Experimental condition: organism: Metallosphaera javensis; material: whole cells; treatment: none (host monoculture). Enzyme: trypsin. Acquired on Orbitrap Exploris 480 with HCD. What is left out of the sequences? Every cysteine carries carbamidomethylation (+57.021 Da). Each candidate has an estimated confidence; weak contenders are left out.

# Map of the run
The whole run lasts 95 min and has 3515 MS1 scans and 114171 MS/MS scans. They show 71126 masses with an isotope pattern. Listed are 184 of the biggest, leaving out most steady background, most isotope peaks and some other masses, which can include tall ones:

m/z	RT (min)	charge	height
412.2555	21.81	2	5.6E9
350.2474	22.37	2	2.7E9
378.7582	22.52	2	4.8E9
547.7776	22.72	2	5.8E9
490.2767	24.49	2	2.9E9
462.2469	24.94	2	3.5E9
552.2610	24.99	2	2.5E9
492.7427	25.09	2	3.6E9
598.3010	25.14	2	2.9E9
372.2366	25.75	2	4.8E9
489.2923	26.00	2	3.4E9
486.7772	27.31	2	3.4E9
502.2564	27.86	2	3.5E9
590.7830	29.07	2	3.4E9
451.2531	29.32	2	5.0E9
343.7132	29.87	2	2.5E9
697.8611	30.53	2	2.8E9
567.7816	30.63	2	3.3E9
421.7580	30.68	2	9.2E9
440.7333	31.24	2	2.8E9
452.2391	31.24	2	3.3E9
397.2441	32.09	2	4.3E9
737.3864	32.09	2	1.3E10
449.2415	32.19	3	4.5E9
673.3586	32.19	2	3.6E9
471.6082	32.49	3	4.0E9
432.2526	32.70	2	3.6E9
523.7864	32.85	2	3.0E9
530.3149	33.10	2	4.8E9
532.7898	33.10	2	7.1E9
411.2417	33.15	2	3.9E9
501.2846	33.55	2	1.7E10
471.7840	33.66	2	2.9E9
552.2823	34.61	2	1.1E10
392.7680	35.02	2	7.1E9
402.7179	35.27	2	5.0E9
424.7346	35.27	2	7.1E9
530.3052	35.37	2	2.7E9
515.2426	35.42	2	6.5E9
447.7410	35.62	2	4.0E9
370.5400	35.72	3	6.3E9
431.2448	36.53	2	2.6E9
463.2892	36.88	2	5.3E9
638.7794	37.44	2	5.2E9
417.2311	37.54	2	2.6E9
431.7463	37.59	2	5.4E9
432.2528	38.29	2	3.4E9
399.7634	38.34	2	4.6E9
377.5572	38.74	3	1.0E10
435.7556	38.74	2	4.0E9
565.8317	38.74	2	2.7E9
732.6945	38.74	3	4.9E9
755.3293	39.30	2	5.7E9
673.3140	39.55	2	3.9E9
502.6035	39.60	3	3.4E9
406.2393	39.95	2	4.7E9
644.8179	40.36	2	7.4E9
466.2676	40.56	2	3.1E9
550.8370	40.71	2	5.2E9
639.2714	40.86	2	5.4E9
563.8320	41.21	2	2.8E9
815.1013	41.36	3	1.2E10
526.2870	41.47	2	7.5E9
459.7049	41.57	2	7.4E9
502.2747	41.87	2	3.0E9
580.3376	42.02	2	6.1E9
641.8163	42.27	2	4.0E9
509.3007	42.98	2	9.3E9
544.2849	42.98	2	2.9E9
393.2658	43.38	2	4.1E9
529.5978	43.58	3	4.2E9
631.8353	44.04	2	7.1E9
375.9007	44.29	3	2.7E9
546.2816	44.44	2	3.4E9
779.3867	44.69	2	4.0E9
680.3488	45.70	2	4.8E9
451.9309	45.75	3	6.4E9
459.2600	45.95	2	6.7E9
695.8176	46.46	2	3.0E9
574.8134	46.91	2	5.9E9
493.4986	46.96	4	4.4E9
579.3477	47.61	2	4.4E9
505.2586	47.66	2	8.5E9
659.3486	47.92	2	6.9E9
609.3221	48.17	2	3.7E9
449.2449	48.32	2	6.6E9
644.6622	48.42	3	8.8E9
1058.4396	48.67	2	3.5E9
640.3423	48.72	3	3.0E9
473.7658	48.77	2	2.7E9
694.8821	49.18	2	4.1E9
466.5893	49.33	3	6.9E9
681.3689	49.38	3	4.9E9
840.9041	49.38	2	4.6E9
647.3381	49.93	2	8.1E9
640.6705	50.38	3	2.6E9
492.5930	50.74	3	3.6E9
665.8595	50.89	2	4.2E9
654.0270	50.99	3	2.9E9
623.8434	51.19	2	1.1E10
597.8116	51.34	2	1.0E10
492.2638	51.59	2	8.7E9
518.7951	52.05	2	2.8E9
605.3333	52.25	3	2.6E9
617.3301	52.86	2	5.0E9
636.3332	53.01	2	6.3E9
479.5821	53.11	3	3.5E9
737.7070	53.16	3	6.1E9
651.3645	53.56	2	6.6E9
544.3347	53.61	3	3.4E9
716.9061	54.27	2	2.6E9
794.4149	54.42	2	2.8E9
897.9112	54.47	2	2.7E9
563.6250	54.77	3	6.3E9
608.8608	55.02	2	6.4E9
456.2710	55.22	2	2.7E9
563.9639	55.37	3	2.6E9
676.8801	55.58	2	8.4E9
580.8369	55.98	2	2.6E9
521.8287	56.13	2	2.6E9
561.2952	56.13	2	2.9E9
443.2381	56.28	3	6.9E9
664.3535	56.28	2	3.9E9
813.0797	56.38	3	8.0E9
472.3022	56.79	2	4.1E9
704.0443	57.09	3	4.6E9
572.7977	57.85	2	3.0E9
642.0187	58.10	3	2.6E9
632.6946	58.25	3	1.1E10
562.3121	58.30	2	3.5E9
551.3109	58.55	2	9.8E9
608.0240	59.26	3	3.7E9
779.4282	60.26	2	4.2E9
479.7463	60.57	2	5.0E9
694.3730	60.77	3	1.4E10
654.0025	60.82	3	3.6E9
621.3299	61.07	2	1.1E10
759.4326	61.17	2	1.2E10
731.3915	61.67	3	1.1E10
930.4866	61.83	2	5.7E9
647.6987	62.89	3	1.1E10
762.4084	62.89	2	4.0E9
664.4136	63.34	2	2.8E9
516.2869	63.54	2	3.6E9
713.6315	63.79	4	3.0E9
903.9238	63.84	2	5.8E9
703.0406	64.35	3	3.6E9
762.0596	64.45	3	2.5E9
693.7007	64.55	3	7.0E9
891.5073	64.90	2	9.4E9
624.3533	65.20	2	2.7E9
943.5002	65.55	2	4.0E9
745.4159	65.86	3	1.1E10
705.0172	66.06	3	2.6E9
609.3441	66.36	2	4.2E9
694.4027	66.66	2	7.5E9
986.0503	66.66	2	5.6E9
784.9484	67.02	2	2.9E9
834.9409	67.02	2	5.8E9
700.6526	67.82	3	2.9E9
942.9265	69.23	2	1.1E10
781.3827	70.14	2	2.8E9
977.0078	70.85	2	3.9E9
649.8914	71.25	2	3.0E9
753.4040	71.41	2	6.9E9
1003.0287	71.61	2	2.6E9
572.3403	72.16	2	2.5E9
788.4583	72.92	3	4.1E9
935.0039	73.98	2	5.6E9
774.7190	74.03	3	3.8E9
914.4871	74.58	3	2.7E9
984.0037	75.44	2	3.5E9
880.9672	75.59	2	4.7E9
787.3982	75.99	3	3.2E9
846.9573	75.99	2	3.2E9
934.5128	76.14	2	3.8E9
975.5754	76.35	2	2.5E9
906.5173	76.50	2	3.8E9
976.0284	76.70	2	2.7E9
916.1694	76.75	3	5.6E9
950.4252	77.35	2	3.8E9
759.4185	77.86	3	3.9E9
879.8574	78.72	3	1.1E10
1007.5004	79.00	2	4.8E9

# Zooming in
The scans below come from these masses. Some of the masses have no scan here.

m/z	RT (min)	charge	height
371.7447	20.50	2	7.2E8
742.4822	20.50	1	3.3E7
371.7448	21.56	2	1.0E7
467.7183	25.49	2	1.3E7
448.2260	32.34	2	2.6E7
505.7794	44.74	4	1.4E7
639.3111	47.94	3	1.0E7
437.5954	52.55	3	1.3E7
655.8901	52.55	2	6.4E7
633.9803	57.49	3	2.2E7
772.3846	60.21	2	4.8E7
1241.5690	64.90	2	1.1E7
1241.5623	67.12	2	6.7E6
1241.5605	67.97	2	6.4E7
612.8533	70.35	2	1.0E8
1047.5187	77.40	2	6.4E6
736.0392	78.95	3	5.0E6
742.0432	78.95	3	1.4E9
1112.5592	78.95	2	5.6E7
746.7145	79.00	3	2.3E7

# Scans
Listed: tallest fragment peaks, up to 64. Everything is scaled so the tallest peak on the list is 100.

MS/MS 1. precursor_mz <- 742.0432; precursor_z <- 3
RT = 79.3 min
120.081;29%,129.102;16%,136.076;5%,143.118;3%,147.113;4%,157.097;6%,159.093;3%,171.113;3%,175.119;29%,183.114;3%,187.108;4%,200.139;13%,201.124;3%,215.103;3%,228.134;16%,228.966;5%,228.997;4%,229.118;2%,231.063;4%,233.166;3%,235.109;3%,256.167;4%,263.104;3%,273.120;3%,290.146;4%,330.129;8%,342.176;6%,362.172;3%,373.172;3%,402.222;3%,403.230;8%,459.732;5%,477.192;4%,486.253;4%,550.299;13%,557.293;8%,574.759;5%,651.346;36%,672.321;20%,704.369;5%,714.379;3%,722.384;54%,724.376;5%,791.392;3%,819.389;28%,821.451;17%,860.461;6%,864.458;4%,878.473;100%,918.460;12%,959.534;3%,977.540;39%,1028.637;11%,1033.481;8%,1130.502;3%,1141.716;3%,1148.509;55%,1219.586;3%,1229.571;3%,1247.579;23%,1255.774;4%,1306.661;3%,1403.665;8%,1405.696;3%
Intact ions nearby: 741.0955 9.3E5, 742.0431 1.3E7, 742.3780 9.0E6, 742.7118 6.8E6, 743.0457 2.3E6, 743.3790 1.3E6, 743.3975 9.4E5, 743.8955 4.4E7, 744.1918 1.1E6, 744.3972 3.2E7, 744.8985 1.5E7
Potential peptides:
1. KEDLADFVDDVVGVATFLDR, very strong
Annotated peaks:
  175.119 y1
  290.146 y2
  403.230 y3
  550.299 y4
  651.346 y5
  722.384 y6
  821.451 y7
  878.473 y8
  977.540 y9
  1306.661 y12
  373.172 b3
  486.253 b4
  557.293 b5
  672.321 b6
  819.389 b7
  918.460 b8
  459.732 b8^2
  1033.481 b9
  1148.509 b10
  574.759 b10^2
  1247.579 b11
  1403.665 b13
  273.120 y2-NH3
  704.369 y6-H2O
  402.222 y7-H2O^2
  860.461 y8-H2O
  959.534 y9-H2O
  1130.502 b10-H2O
  1229.571 b11-H2O
  791.392 a7
  1219.586 a11
  129.102 internal-VG-CO
  143.118 internal-VA-CO
  157.097 internal-VG
  171.113 internal-VA
  187.108 internal-VD-CO
  201.124 internal-DL-CO
  215.103 internal-VD
  228.134 internal-GVA
  229.118 internal-DL
  231.063 internal-DD
  235.109 internal-DF-CO
  256.167 internal-VVG
  263.104 internal-DF
  330.129 internal-VDD
  362.172 internal-DFV
  120.081 imm F

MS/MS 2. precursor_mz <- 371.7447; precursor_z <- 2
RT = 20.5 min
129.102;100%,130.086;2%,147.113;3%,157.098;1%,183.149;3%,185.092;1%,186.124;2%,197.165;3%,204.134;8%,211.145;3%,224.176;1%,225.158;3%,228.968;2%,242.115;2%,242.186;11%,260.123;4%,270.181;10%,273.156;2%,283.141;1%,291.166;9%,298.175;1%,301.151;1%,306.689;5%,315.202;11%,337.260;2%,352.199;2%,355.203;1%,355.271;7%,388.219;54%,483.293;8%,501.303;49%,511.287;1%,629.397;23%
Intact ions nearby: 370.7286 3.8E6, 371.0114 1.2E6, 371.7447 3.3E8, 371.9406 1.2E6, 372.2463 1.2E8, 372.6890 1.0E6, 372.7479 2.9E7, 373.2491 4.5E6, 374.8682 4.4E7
Potential peptides:
1. IKLPSGK, strong
Annotated peaks:
  147.113 y1
  204.134 y2
  291.166 y3
  388.219 y4
  501.303 y5
  629.397 y6
  315.202 y6^2
  242.186 b2
  355.271 b3
  270.181 b5^2
  129.102 y1-H2O
  130.086 y1-NH3
  186.124 y2-H2O
  273.156 y3-H2O
  483.293 y5-H2O
  306.689 y6-NH3^2
  224.176 b2-H2O
  225.158 b2-NH3
  337.260 b3-H2O
  157.098 internal-PS-CO
  183.149 internal-LP-CO
  185.092 internal-PS
  211.145 internal-LP
  242.115 internal-PSG
  298.175 internal-LPS

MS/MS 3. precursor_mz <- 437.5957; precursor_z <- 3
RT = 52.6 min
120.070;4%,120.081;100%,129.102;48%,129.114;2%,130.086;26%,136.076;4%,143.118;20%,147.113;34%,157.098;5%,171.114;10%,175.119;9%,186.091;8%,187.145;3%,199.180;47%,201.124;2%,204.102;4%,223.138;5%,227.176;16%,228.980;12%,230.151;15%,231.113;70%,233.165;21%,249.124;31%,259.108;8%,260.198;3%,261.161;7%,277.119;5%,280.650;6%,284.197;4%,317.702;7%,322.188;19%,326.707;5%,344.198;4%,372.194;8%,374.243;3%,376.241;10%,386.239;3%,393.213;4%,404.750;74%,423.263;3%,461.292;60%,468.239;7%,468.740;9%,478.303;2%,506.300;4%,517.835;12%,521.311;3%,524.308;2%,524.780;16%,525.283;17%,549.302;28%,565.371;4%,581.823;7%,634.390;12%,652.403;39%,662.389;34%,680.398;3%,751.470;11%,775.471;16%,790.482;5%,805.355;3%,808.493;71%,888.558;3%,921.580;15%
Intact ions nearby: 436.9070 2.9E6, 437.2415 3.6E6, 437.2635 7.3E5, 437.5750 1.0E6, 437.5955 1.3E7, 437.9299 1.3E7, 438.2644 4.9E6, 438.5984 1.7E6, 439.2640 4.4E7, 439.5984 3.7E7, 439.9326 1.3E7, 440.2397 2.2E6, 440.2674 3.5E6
Potential peptides:
1. EFLLGVSK[Methyl]YIK, strong
Annotated peaks:
  147.113 y1
  260.198 y2
  423.263 y3
  565.371 y4
  652.403 y5
  326.707 y5^2
  751.470 y6
  376.241 y6^2
  808.493 y7
  404.750 y7^2
  921.580 y8
  461.292 y8^2
  517.835 y9^2
  277.119 b2
  129.102 y1-H2O
  130.086 y1-NH3
  634.390 y5-H2O
  317.702 y5-H2O^2
  790.482 y7-H2O
  259.108 b2-H2O
  372.194 b3-H2O
  249.124 a2
  143.118 internal-LG-CO
  157.098 internal-GV
  171.114 internal-LG
  199.180 internal-LL-CO
  227.176 internal-LL
  230.151 internal-SK[Methyl]
  233.165 internal-FL-CO
  261.161 internal-FL
  284.197 internal-LLG
  374.243 internal-FLL
  386.239 internal-GVSK[Methyl]
  393.213 internal-SK[Methyl]Y
  506.300 internal-SK[Methyl]YI
  120.081 imm F
  136.076 imm Y

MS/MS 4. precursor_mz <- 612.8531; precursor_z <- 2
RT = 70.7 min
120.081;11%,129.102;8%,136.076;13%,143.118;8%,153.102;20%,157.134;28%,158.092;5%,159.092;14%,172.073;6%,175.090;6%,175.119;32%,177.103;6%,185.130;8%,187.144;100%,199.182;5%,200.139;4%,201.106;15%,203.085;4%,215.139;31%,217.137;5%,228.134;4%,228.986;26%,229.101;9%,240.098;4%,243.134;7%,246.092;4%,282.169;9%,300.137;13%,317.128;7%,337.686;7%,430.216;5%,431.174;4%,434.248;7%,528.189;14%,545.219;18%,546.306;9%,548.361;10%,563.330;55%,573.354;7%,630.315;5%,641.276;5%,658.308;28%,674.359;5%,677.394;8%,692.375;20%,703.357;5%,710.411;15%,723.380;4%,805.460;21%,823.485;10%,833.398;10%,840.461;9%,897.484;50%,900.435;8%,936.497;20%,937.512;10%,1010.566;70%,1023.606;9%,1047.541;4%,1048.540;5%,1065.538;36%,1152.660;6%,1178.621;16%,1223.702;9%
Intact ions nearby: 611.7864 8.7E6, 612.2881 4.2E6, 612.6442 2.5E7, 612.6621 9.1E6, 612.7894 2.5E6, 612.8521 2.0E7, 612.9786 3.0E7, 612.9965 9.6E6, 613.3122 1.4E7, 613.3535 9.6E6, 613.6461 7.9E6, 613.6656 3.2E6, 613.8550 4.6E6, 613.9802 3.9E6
Potential peptides:
1. TILGYELFLR, very strong
Annotated peaks:
  175.119 y1
  677.394 y5
  840.461 y6
  897.484 y7
  1010.566 y8
  215.139 b2
  158.092 y1-NH3
  187.144 a2
  120.081 imm F
  136.076 imm Y

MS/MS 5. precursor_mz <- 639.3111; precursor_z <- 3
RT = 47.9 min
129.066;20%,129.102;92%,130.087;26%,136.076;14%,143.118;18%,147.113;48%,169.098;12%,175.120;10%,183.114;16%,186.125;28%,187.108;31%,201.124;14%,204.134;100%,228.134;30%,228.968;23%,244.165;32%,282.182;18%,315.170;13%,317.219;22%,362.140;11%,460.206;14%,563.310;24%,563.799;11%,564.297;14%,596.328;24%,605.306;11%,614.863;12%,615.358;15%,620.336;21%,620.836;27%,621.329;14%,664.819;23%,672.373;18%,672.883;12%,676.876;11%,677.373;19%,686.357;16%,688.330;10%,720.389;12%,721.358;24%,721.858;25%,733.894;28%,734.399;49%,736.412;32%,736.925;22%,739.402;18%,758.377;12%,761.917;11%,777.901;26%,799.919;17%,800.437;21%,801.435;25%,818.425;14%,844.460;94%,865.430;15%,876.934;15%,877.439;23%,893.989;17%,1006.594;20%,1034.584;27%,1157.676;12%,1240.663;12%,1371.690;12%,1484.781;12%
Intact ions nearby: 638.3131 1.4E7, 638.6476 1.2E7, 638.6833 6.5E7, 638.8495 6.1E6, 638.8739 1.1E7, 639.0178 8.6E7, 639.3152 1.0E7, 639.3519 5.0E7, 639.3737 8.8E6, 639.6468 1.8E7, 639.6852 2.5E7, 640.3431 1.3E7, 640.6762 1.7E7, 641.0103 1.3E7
Potential peptides:
1. VDM[Oxidation]IIFRENTDDLYR, strong
Annotated peaks:
  175.120 y1
  664.819 y10^2
  721.358 y11^2
  777.901 y12^2
  362.140 b3
  187.108 a2
  136.076 imm Y
  721.858 y11^2 13C

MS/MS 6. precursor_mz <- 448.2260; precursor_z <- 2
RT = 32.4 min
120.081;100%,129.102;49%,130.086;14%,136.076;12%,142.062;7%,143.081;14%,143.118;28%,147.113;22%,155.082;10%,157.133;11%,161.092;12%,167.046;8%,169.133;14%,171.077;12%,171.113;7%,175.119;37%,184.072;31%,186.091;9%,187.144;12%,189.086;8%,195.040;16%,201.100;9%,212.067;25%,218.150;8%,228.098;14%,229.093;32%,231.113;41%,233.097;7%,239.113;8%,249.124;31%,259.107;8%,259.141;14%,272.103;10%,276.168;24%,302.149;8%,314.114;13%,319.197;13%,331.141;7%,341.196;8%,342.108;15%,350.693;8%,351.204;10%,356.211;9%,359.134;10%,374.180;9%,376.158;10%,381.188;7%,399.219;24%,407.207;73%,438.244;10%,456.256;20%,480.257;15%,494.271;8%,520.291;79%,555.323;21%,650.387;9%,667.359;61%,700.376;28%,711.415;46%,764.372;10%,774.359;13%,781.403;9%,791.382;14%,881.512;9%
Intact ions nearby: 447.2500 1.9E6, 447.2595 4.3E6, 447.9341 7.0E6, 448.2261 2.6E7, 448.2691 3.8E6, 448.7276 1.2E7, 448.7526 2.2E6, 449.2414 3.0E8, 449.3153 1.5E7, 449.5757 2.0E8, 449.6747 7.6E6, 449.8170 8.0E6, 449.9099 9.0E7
Potential peptides:
1. NNFLMTR, very strong
Annotated peaks:
  175.119 y1
  276.168 y2
  407.207 y3
  520.291 y4
  667.359 y5
  781.403 y6
  229.093 b2
  376.158 b3
  259.141 y2-NH3
  764.372 y6-NH3
  212.067 b2-NH3
  359.134 b3-NH3
  201.100 a2
  120.081 imm F

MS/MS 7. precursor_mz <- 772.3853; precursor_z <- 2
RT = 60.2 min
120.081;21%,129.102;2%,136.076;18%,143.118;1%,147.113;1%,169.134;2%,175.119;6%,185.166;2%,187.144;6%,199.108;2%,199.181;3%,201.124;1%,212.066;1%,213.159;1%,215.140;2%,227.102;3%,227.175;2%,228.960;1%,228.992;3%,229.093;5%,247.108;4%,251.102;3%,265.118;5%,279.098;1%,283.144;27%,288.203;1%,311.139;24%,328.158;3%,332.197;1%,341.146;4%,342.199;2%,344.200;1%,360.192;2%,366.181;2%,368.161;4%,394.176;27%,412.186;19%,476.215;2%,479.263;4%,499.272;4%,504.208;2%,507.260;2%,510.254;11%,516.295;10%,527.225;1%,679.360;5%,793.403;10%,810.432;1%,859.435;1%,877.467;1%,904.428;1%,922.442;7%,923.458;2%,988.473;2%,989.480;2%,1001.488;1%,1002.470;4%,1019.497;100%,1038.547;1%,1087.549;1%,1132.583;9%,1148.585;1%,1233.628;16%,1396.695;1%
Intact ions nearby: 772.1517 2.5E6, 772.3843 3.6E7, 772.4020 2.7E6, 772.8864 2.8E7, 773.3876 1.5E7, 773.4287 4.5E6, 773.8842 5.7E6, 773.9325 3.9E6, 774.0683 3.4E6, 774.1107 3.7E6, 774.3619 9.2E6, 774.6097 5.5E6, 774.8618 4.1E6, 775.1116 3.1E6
Potential peptides:
1. FYTLPENYPMIR, very strong
Annotated peaks:
  175.119 y1
  288.203 y2
  516.295 y4
  679.360 y5
  793.403 y6
  922.442 y7
  1019.497 y8
  510.254 y8^2
  1132.583 y9
  1233.628 y10
  1396.695 y11
  311.139 b2
  412.186 b3
  499.272 y4-NH3
  904.428 y7-H2O
  1001.488 y8-H2O
  1002.470 y8-NH3
  394.176 b3-H2O
  507.260 b4-H2O
  283.144 a2
  187.144 internal-TL-CO
  199.108 internal-PE-CO
  215.140 internal-TL
  227.102 internal-PE
  247.108 internal-YT-H2O
  265.118 internal-YT
  341.146 internal-PEN
  504.208 internal-PENY
  120.081 imm F
  136.076 imm Y

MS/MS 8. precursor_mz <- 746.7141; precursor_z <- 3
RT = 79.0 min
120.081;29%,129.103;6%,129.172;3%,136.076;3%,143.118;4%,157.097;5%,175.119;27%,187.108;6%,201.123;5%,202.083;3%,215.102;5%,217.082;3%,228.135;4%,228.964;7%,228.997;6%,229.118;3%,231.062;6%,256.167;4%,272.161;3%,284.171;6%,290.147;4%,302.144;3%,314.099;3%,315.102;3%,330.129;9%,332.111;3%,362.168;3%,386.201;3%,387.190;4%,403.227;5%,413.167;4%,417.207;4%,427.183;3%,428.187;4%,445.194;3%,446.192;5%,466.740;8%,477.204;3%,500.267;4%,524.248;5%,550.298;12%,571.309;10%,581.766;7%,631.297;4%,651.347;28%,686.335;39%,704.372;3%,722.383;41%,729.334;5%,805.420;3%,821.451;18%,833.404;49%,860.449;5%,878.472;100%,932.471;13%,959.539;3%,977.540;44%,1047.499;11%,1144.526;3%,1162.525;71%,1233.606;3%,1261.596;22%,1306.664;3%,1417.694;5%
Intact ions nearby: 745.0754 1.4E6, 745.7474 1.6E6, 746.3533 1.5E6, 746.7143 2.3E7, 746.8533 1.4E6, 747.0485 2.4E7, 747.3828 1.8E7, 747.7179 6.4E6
Against scan 1, this peptide measures about 14.01 Da heavier. Shared peaks include that scan's y3, y4, y5, y6, y7, y8, y9 and y12. Moved by the same mass: that scan's b3 to 387.190, b4 to 500.267, b5 to 571.309, b6 to 686.335, b7 to 833.404.
Potential peptides:
1. K[Methyl]EDLADFVDDVVGVATFLDR, moderate
2. KE[Methyl]DLADFVDDVVGVATFLDR, very weak
Annotated peaks for the first candidate:
  175.119 y1
  290.147 y2
  403.227 y3
  550.298 y4
  651.347 y5
  722.383 y6
  821.451 y7
  878.472 y8
  977.540 y9
  1306.664 y12
  272.161 b2
  387.190 b3
  500.267 b4
  571.309 b5
  686.335 b6
  833.404 b7
  417.207 b7^2
  932.471 b8
  466.740 b8^2
  1047.499 b9
  524.248 b9^2
  1162.525 b10
  581.766 b10^2
  1261.596 b11
  631.297 b11^2
  1417.694 b13
  386.201 y3-NH3
  704.372 y6-H2O
  959.539 y9-H2O
  1233.606 a11
  129.103 internal-VG-CO
  157.097 internal-VG
  187.108 internal-VD-CO
  201.123 internal-DL-CO
  215.102 internal-VD
  228.135 internal-GVA
  229.118 internal-DL
  231.062 internal-DD
  256.167 internal-VVG
  330.129 internal-VDD
  362.168 internal-DFV
  120.081 imm F

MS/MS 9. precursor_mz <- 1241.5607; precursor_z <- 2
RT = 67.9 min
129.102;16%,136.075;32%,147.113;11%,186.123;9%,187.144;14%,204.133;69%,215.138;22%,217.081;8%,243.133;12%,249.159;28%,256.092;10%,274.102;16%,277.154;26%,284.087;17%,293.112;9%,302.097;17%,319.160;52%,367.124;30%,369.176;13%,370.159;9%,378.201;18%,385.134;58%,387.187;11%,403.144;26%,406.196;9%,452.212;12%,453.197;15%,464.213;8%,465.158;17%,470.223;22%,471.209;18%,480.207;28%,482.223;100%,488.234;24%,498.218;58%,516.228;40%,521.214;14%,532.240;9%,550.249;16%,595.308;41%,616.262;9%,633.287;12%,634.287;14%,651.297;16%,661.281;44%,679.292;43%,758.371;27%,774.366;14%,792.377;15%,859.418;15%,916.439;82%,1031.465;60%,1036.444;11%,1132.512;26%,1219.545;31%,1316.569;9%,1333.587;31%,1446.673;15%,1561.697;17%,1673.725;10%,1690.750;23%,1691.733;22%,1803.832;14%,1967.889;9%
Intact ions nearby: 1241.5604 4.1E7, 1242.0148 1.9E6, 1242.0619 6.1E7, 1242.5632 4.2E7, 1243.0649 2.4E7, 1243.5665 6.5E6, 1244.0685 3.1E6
Potential peptides:
1. EGDTLYIEDLNSTN[Deamidated]GTYIYDGK, very strong
Annotated peaks:
  147.113 y1
  204.133 y2
  319.160 y3
  482.223 y4
  595.308 y5
  758.371 y6
  859.418 y7
  916.439 y8
  1031.465 y9
  1132.512 y10
  1219.545 y11
  1333.587 y12
  1446.673 y13
  1561.697 y14
  1690.750 y15
  1803.832 y16
  302.097 b3
  403.144 b4
  516.228 b5
  679.292 b6
  792.377 b7
  1036.444 b9
  129.102 y1-H2O
  186.123 y2-H2O
  464.213 y4-H2O
  1316.569 y12-NH3
  1673.725 y15-NH3
  284.087 b3-H2O
  385.134 b4-H2O
  498.218 b5-H2O
  661.281 b6-H2O
  774.366 b7-H2O
  274.102 a3
  488.234 a5
  651.297 a6
  187.144 internal-TL-CO
  215.138 internal-TL
  217.081 internal-DT
  243.133 internal-IE
  249.159 internal-LY-CO
  277.154 internal-LY
  378.201 internal-TLY
  387.187 internal-GDTL
  406.196 internal-YIE
  136.075 imm Y

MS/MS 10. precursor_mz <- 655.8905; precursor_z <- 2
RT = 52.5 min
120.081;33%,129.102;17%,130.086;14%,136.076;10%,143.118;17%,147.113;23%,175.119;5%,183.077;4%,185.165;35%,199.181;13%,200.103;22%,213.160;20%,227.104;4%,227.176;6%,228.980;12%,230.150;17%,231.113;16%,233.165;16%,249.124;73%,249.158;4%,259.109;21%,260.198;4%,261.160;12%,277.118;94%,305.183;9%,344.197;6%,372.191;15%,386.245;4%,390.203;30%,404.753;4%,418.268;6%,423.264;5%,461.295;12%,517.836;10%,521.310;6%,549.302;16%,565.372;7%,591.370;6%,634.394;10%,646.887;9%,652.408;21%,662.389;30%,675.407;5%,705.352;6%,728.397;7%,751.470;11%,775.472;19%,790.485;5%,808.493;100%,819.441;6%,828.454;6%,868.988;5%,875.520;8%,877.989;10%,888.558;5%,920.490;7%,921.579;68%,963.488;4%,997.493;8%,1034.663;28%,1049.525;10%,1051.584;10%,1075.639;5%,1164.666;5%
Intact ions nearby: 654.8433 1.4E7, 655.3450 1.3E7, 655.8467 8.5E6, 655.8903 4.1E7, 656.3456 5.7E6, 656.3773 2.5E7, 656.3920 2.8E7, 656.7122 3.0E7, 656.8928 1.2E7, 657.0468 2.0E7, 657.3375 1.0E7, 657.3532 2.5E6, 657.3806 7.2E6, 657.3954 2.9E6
Same neutral mass as scan 3, at another charge and at about the same time. The peaks in common include scan 3's y4, y5, y6, y7, y7^2, y8, y8^2 and y9^2.
Potential peptides:
1. EFLLGVSK[Methyl]YIK, strong
Annotated peaks:
  147.113 y1
  260.198 y2
  423.264 y3
  565.372 y4
  652.408 y5
  751.470 y6
  808.493 y7
  404.753 y7^2
  921.579 y8
  461.295 y8^2
  1034.663 y9
  517.836 y9^2
  591.370 y10^2
  277.118 b2
  390.203 b3
  1051.584 b9
  1164.666 b10
  129.102 y1-H2O
  130.086 y1-NH3
  634.394 y5-H2O
  790.485 y7-H2O
  259.109 b2-H2O
  372.191 b3-H2O
  728.397 b7-H2O
  249.124 a2
  646.887 precursor-H2O^2
  199.181 internal-LL-CO
  227.176 internal-LL
  230.150 internal-SK[Methyl]
  233.165 internal-FL-CO
  261.160 internal-FL
  120.081 imm F
  136.076 imm Y

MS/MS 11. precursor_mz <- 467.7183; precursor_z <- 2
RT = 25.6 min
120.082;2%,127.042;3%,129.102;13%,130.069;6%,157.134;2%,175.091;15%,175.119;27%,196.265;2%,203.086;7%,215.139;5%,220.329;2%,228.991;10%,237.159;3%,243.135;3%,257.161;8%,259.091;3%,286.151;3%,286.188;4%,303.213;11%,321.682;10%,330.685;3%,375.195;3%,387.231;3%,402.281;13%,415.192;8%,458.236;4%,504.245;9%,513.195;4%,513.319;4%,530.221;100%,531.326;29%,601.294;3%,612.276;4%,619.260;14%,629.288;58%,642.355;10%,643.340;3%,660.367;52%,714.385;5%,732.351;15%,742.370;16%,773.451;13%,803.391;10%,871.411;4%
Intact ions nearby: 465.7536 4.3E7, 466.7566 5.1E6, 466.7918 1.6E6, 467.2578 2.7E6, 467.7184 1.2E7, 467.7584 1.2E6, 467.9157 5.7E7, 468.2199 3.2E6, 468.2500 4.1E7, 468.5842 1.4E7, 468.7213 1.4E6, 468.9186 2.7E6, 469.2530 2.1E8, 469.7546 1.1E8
Potential peptides:
1. MALDEAER, very strong
Annotated peaks:
  175.119 y1
  375.195 y3
  504.245 y4
  619.260 y5
  732.351 y6
  803.391 y7
  203.086 b2
  286.151 y2-H2O
  175.091 a2

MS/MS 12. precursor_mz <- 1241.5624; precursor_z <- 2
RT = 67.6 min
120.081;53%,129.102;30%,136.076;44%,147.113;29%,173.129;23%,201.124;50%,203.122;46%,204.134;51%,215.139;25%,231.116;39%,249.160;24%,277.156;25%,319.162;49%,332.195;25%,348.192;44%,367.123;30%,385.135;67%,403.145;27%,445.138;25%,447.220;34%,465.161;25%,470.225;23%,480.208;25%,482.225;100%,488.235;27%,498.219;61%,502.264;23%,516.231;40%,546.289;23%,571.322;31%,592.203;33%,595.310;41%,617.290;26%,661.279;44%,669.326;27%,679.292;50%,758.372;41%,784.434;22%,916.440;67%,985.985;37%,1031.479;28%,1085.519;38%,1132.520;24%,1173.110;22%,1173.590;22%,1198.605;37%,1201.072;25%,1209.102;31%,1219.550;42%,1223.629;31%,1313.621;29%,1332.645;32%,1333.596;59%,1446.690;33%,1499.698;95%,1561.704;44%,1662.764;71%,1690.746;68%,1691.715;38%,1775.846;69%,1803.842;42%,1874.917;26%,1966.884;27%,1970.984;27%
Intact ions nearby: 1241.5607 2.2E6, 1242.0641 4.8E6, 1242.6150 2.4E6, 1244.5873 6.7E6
The same precursor as scan 9 and at about the same time. The peaks in common include scan 9's y9, y10, y11, y12, y13, y14, y15 and y16.
Potential peptides:
1. EGDTLYIEDLNSTN[Deamidated]GTYIYDGK, very strong
Annotated peaks:
  147.113 y1
  204.134 y2
  319.162 y3
  482.225 y4
  595.310 y5
  758.372 y6
  916.440 y8
  1031.479 y9
  1132.520 y10
  1219.550 y11
  1333.596 y12
  1446.690 y13
  1561.704 y14
  1690.746 y15
  1803.842 y16
  1966.884 y17
  403.145 b4
  516.231 b5
  679.292 b6
  129.102 y1-H2O
  385.135 b4-H2O
  498.219 b5-H2O
  661.279 b6-H2O
  488.235 a5
  215.139 internal-TL
  249.160 internal-LY-CO
  277.156 internal-LY
  136.076 imm Y

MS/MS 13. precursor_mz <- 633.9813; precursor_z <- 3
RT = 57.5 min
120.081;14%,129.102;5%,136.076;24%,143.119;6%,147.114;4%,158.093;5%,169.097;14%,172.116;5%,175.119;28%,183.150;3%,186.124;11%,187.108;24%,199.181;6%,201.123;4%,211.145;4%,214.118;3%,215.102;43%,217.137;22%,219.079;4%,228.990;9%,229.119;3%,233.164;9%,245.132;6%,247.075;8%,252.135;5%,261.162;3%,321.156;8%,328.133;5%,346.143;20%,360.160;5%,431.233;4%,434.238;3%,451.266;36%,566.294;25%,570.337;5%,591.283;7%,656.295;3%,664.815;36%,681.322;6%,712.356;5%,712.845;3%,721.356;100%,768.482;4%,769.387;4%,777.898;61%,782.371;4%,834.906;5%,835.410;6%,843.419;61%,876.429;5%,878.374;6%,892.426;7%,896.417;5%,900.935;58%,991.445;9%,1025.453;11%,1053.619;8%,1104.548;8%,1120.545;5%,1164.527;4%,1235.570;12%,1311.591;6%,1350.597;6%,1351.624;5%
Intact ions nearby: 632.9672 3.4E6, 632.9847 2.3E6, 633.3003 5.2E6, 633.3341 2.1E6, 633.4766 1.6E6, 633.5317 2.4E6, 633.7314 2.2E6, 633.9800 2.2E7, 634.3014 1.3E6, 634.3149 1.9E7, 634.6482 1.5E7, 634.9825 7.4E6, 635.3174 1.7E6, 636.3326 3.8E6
Compared with scan 5, this peptide measures about 15.99 Da lighter. The peaks in common include scan 5's y1, y10^2, y11^2 and y12^2. Moved by the same mass: scan 5's b3 to 346.143.
Potential peptides:
1. VDMIIFRENTDDLYR, very strong
Annotated peaks:
  175.119 y1
  451.266 y3
  566.294 y4
  681.322 y5
  782.371 y6
  896.417 y7
  1025.453 y8
  591.283 y9^2
  664.815 y10^2
  721.356 y11^2
  777.898 y12^2
  843.419 y13^2
  900.935 y14^2
  215.102 b2
  346.143 b3
  158.093 y1-NH3
  321.156 y2-NH3
  434.238 y3-NH3
  1164.527 y9-NH3
  1311.591 y10-NH3
  712.356 y11-H2O^2
  712.845 y11-NH3^2
  769.387 y12-NH3^2
  834.906 y13-NH3^2
  892.426 y14-NH3^2
  328.133 b3-H2O
  187.108 a2
  201.123 internal-DL-CO
  217.137 internal-MI-CO
  219.079 internal-DM-CO
  229.119 internal-DL
  245.132 internal-MI
  247.075 internal-DM
  360.160 internal-DMI
  120.081 imm F
  136.076 imm Y
  835.410 y13-NH3^2 13C

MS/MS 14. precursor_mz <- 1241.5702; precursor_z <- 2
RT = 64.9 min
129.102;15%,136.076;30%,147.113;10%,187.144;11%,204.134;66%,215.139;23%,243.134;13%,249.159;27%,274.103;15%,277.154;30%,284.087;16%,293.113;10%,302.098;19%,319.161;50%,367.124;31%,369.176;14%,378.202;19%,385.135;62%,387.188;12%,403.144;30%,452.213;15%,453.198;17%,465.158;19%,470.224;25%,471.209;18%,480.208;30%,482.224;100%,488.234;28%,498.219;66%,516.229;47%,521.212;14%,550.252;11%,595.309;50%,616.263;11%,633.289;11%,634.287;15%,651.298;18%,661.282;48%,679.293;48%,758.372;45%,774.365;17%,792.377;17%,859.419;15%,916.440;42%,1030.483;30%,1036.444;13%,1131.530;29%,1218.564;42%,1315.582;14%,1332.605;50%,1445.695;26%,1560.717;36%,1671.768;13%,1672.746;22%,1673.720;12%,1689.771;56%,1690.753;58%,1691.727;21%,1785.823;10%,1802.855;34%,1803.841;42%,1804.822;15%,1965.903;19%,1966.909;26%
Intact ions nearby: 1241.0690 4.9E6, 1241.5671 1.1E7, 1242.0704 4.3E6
Potential peptides:
1. EGDTLYIEDLNSTNGTYIYDGK picked at isotope +1, very strong
Annotated peaks:
  147.113 y1
  204.134 y2
  319.161 y3
  482.224 y4
  595.309 y5
  758.372 y6
  859.419 y7
  916.440 y8
  1030.483 y9
  1131.530 y10
  1218.564 y11
  1332.605 y12
  1445.695 y13
  1560.717 y14
  1689.771 y15
  1802.855 y16
  1965.903 y17
  302.098 b3
  403.144 b4
  516.229 b5
  679.293 b6
  792.377 b7
  1036.444 b9
  129.102 y1-H2O
  1315.582 y12-NH3
  1672.746 y15-NH3
  1785.823 y16-NH3
  284.087 b3-H2O
  385.135 b4-H2O
  498.219 b5-H2O
  661.282 b6-H2O
  774.365 b7-H2O
  274.103 a3
  488.234 a5
  651.298 a6
  187.144 internal-TL-CO
  215.139 internal-TL
  243.134 internal-IE
  249.159 internal-LY-CO
  277.154 internal-LY
  378.202 internal-TLY
  387.188 internal-GDTL
  136.076 imm Y
  1966.909 y17 13C

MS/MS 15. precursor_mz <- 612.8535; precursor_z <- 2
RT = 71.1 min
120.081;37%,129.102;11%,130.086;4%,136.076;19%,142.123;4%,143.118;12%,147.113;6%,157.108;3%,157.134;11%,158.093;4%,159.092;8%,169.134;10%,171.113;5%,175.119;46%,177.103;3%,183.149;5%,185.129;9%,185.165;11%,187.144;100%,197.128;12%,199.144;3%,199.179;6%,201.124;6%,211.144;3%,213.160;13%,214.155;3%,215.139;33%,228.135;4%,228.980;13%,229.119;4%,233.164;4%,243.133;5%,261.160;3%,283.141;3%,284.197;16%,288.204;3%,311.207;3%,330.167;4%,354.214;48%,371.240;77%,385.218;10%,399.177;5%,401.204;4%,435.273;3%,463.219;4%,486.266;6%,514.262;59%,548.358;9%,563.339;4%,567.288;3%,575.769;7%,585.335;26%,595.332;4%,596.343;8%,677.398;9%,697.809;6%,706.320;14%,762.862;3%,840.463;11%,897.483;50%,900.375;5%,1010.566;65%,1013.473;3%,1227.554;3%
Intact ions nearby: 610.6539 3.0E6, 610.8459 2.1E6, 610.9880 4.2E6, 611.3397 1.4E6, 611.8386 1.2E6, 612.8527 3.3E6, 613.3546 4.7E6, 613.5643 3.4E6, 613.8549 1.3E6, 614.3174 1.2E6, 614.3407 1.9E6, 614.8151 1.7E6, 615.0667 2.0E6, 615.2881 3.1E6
The same precursor as scan 4 and at about the same time. Shared peaks include that scan's b2, y1, y5, y6, y7 and y8.
Potential peptides:
1. TILGYELFLR, very strong
Annotated peaks:
  175.119 y1
  288.204 y2
  435.273 y3
  548.358 y4
  677.398 y5
  840.463 y6
  897.483 y7
  1010.566 y8
  215.139 b2
  157.108 y1-H2O
  158.093 y1-NH3
  197.128 b2-H2O
  187.144 a2
  143.118 internal-LG-CO
  171.113 internal-LG
  233.164 internal-LF-CO
  243.133 internal-EL
  261.160 internal-LF
  284.197 internal-ILG
  463.219 internal-LGYE
  120.081 imm F
  136.076 imm Y

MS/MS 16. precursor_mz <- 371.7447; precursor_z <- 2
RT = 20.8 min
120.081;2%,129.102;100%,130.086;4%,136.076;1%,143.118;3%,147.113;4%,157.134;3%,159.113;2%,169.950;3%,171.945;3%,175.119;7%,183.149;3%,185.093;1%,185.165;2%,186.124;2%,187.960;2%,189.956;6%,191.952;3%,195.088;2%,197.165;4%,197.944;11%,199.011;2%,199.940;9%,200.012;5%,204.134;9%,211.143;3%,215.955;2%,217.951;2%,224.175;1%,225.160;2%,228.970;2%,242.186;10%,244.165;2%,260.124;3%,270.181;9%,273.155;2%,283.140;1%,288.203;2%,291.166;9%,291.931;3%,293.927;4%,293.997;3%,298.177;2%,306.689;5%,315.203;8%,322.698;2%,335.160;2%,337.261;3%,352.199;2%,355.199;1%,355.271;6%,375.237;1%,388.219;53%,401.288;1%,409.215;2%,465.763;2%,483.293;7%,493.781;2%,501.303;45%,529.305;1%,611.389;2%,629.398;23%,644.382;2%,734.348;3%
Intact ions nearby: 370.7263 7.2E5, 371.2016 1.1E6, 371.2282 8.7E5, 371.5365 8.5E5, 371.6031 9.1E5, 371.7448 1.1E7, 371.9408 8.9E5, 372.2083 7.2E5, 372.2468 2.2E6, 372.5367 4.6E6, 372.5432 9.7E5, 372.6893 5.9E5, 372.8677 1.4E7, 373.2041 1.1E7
Same precursor as scan 2 and at about the same time. Shared peaks include that scan's b5^2, y1, y2, y3, y4, y5, y6 and y6^2.
Potential peptides:
1. IKLPSGK, strong
Annotated peaks:
  147.113 y1
  204.134 y2
  291.166 y3
  388.219 y4
  501.303 y5
  629.398 y6
  315.203 y6^2
  242.186 b2
  355.271 b3
  270.181 b5^2
  129.102 y1-H2O
  130.086 y1-NH3
  186.124 y2-H2O
  273.155 y3-H2O
  483.293 y5-H2O
  611.389 y6-H2O
  306.689 y6-NH3^2
  224.175 b2-H2O
  225.160 b2-NH3
  337.261 b3-H2O
  183.149 internal-LP-CO
  185.093 internal-PS
  211.143 internal-LP
  298.177 internal-LPS
  355.199 internal-LPSG

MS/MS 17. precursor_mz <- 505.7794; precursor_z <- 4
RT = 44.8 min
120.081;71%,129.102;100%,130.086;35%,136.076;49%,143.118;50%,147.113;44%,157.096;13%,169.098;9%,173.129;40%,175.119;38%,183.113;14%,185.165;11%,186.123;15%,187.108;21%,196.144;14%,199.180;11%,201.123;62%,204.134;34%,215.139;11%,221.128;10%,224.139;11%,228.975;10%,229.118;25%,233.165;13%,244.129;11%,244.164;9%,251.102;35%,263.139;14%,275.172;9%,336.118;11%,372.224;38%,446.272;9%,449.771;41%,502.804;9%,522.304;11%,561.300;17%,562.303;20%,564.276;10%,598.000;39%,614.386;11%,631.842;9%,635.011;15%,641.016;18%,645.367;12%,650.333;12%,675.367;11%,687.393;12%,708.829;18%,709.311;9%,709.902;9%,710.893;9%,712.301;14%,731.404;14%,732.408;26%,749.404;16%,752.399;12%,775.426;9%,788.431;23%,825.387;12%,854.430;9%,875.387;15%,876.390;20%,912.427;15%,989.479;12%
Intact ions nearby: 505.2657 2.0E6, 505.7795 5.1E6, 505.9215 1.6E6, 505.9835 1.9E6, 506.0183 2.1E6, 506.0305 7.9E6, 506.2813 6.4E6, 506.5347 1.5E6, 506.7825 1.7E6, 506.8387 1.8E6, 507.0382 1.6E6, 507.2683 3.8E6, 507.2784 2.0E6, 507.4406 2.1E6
Potential peptides: no reliable match

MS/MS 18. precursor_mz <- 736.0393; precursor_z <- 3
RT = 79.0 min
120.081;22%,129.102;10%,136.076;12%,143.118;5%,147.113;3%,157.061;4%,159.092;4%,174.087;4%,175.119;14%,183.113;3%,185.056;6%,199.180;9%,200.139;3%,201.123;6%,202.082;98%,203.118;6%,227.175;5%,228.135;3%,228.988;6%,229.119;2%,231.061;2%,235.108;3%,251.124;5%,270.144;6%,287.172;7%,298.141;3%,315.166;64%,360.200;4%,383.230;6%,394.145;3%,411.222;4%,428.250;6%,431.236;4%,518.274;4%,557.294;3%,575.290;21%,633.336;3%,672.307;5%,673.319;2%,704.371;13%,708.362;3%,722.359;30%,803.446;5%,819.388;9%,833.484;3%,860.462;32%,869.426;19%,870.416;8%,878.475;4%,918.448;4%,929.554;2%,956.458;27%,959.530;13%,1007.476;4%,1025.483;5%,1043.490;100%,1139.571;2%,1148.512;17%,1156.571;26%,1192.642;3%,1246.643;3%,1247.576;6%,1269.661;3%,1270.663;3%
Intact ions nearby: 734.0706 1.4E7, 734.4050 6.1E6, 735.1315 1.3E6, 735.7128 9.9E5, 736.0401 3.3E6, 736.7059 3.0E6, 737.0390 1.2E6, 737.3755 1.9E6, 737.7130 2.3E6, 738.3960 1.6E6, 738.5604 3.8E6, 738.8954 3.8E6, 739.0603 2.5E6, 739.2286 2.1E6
Potential peptides: unknown

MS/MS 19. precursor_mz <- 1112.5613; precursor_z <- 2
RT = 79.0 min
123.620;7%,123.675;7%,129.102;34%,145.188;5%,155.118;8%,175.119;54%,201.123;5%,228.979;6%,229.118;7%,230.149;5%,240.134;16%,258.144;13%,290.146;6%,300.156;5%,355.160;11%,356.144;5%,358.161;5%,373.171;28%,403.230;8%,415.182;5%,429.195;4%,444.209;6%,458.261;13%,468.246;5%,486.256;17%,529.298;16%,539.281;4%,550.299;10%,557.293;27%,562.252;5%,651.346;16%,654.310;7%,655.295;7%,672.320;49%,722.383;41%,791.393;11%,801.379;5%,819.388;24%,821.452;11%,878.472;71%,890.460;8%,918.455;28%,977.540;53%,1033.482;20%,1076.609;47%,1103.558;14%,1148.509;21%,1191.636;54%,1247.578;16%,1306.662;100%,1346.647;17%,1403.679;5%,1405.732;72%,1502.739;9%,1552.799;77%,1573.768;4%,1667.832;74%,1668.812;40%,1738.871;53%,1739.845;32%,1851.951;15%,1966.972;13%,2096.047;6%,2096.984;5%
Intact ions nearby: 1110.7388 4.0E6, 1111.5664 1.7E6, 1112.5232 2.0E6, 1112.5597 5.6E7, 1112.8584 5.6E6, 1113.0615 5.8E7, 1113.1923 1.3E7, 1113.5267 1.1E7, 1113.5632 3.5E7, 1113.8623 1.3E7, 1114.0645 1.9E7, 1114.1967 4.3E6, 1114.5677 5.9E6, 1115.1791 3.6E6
The same neutral mass as scan 1, in a different charge state and at about the same time. The peaks in common include scan 1's y3, y4, y5, y6, y7, y8, y9 and y12.
Potential peptides:
1. KEDLADFVDDVVGVATFLDR, very strong
Annotated peaks:
  175.119 y1
  290.146 y2
  403.230 y3
  550.299 y4
  651.346 y5
  722.383 y6
  821.452 y7
  878.472 y8
  977.540 y9
  1076.609 y10
  1191.636 y11
  1306.662 y12
  1405.732 y13
  1552.799 y14
  1667.832 y15
  1738.871 y16
  1851.951 y17
  1966.972 y18
  258.144 b2
  373.171 b3
  486.256 b4
  557.293 b5
  672.320 b6
  819.388 b7
  918.455 b8
  1033.482 b9
  1148.509 b10
  1247.578 b11
  1346.647 b12
  1403.679 b13
  1502.739 b14
  1573.768 b15
  240.134 b2-H2O
  355.160 b3-H2O
  356.144 b3-NH3
  468.246 b4-H2O
  539.281 b5-H2O
  654.310 b6-H2O
  655.295 b6-NH3
  801.379 b7-H2O
  230.149 a2
  458.261 a4
  529.298 a5
  791.393 a7
  890.460 a8
  1103.558 precursor-H2O^2
  201.123 internal-DL-CO
  229.118 internal-DL
  300.156 internal-DLA
  358.161 internal-EDL
  415.182 internal-DLAD
  429.195 internal-EDLA

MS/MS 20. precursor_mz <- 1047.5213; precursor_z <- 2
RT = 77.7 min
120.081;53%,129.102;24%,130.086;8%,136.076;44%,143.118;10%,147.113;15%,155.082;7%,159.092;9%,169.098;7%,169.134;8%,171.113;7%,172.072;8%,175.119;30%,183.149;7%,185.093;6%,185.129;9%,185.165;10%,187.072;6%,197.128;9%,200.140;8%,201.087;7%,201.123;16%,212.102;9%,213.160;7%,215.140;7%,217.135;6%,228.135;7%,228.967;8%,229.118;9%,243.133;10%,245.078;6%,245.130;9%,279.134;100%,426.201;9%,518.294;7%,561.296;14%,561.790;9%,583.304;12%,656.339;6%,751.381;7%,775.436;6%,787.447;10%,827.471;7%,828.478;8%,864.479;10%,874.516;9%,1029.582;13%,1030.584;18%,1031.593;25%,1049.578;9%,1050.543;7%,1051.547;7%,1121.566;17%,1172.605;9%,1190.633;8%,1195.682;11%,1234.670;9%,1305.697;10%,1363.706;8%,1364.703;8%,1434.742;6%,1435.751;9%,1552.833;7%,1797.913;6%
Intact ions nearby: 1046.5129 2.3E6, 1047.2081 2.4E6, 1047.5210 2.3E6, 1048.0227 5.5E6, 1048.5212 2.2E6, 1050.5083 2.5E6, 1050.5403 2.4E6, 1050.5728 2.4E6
Potential peptides:
1. LQHGFPALGEALEAFSFPY, very strong
Annotated peaks:
  279.134 y2
  426.201 y3
  583.304 b5
  751.381 b7
  864.479 b8
  1050.543 b10
  1121.566 b11
  561.296 b11^2
  1234.670 b12
  1363.706 b13
  1434.742 b14
  1797.913 b17-H2O
  120.081 imm F
  136.076 imm Y
  1051.547 b10 13C
  1364.703 b13 13C
  1435.751 b14 13C

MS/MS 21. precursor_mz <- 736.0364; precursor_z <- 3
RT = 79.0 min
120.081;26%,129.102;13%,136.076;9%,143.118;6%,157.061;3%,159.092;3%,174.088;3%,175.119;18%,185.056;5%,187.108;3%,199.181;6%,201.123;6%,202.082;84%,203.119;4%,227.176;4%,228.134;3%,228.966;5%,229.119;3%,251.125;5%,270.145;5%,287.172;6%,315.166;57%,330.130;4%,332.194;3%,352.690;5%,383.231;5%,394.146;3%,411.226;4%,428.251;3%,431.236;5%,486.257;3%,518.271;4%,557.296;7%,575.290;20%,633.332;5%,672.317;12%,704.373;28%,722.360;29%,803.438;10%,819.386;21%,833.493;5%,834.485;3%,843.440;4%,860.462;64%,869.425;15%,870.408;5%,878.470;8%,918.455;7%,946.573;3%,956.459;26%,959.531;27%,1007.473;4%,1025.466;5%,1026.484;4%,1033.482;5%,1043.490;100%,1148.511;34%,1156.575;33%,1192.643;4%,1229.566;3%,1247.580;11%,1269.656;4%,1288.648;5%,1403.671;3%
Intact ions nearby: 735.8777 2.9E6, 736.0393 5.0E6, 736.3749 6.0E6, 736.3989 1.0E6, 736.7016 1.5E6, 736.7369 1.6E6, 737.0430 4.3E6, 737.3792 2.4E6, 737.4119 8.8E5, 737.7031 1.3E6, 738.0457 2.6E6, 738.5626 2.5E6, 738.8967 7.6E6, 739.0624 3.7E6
Against scan 1, the neutral mass is about 18.02 Da lighter. Recurring here: scan 1's b6, b7, b8, b9, b10, b11, b13 and y1. Moved by the same mass: scan 1's y5 to 633.332, y6 to 704.373, y7 to 803.438, y8 to 860.462, y9 to 959.531.
Potential peptides:
1. KEDLADFVDDVVGVAT[Dehydrated]FLDR, weak
2. KEDLADFVDDVVGVATFLD[Dehydrated]R, very weak
Annotated peaks for the first candidate:
  175.119 y1
  633.332 y5
  704.373 y6
  352.690 y6^2
  803.438 y7
  860.462 y8
  959.531 y9
  1288.648 y12
  486.257 b4
  557.296 b5
  672.317 b6
  819.386 b7
  918.455 b8
  1033.482 b9
  1148.511 b10
  1247.580 b11
  1403.671 b13
  843.440 y8-NH3
  270.145 b5-H2O^2
  1229.566 b11-H2O
  228.134 internal-GVA
  330.130 internal-VDD
  120.081 imm F

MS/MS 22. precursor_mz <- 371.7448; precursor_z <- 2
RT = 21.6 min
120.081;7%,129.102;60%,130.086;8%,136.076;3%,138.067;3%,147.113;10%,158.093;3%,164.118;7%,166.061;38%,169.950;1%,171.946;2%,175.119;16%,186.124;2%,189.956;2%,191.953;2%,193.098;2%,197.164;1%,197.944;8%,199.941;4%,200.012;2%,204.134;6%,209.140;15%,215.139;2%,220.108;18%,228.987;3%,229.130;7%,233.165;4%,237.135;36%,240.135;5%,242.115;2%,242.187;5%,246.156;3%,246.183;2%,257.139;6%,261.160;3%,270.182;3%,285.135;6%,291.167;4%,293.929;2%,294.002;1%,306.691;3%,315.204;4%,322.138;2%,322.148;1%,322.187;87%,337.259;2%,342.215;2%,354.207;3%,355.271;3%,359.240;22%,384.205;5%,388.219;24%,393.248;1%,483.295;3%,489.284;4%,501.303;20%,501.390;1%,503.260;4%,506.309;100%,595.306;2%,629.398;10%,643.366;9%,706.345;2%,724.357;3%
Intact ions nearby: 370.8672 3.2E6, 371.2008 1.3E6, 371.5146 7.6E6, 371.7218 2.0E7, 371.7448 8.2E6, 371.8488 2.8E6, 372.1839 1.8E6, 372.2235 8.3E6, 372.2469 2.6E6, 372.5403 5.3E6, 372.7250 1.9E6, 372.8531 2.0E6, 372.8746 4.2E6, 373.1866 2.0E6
Same precursor as scan 2. Shared peaks include scan 2's b5^2, y1, y2, y3, y4, y5, y6 and y6^2.
Potential peptides:
1. IKLPSGK, strong
Annotated peaks:
  147.113 y1
  204.134 y2
  291.167 y3
  388.219 y4
  501.303 y5
  629.398 y6
  315.204 y6^2
  242.187 b2
  355.271 b3
  270.182 b5^2
  129.102 y1-H2O
  130.086 y1-NH3
  186.124 y2-H2O
  483.295 y5-H2O
  306.691 y6-NH3^2
  337.259 b3-H2O

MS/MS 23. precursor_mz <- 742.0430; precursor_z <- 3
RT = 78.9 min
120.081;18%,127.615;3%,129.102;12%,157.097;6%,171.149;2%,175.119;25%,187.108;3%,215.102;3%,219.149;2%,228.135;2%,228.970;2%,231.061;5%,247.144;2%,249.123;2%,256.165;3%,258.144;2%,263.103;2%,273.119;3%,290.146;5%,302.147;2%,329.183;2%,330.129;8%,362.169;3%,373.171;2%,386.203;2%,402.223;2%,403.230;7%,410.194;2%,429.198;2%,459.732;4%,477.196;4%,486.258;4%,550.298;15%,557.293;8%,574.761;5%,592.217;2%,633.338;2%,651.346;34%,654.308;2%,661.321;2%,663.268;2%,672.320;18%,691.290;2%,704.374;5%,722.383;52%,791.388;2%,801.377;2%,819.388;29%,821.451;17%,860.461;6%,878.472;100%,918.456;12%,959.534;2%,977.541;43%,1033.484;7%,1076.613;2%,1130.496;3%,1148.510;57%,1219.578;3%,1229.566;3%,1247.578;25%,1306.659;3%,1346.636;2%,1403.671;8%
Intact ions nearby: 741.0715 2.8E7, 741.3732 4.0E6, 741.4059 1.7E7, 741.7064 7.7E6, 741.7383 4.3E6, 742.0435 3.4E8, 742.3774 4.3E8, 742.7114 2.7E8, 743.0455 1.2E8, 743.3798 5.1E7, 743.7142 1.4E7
The same precursor as scan 1 and at about the same time. The peaks in common include scan 1's y3, y4, y5, y6, y7, y8, y9 and y12.
Potential peptides:
1. KEDLADFVDDVVGVATFLDR, very strong
Annotated peaks:
  175.119 y1
  290.146 y2
  403.230 y3
  550.298 y4
  651.346 y5
  722.383 y6
  821.451 y7
  878.472 y8
  977.541 y9
  1076.613 y10
  1306.659 y12
  258.144 b2
  373.171 b3
  486.258 b4
  557.293 b5
  672.320 b6
  819.388 b7
  410.194 b7^2
  918.456 b8
  459.732 b8^2
  1033.484 b9
  1148.510 b10
  574.761 b10^2
  1247.578 b11
  1346.636 b12
  1403.671 b13
  273.119 y2-NH3
  386.203 y3-NH3
  633.338 y5-H2O
  704.374 y6-H2O
  402.223 y7-H2O^2
  860.461 y8-H2O
  959.534 y9-H2O
  654.308 b6-H2O
  801.377 b7-H2O
  1130.496 b10-H2O
  1229.566 b11-H2O
  791.388 a7
  1219.578 a11
  129.102 internal-VG-CO
  157.097 internal-VG
  187.108 internal-VD-CO
  215.102 internal-VD
  219.149 internal-FV-CO
  228.135 internal-GVA
  231.061 internal-DD
  247.144 internal-FV
  249.123 internal-TF
  256.165 internal-VVG
  263.103 internal-DF
  329.183 internal-GVAT
  330.129 internal-VDD
  362.169 internal-DFV
  429.198 internal-EDLA
  477.196 internal-DFVD
  120.081 imm F

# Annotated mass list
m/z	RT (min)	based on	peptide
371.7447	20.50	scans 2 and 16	IKLPSGK
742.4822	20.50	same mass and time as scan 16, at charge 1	IKLPSGK
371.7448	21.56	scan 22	IKLPSGK
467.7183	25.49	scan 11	MALDEAER
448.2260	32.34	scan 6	NNFLMTR
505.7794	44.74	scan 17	unknown
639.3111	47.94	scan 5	VDM[Oxidation]IIFRENTDDLYR
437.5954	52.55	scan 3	EFLLGVSK[Methyl]YIK
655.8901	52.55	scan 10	EFLLGVSK[Methyl]YIK
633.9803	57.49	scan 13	VDMIIFRENTDDLYR
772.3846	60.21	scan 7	FYTLPENYPMIR
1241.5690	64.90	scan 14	EGDTLYIEDLNSTNGTYIYDGK picked at isotope +1
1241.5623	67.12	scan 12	EGDTLYIEDLNSTN[Deamidated]GTYIYDGK
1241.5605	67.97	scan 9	EGDTLYIEDLNSTN[Deamidated]GTYIYDGK
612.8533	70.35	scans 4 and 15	TILGYELFLR
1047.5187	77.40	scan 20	LQHGFPALGEALEAFSFPY
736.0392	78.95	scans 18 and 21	KEDLADFVDDVVGVAT[Dehydrated]FLDR (site uncertain)
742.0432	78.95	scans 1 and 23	KEDLADFVDDVVGVATFLDR
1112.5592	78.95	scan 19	KEDLADFVDDVVGVATFLDR
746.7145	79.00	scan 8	K[Methyl]EDLADFVDDVVGVATFLDR (site uncertain)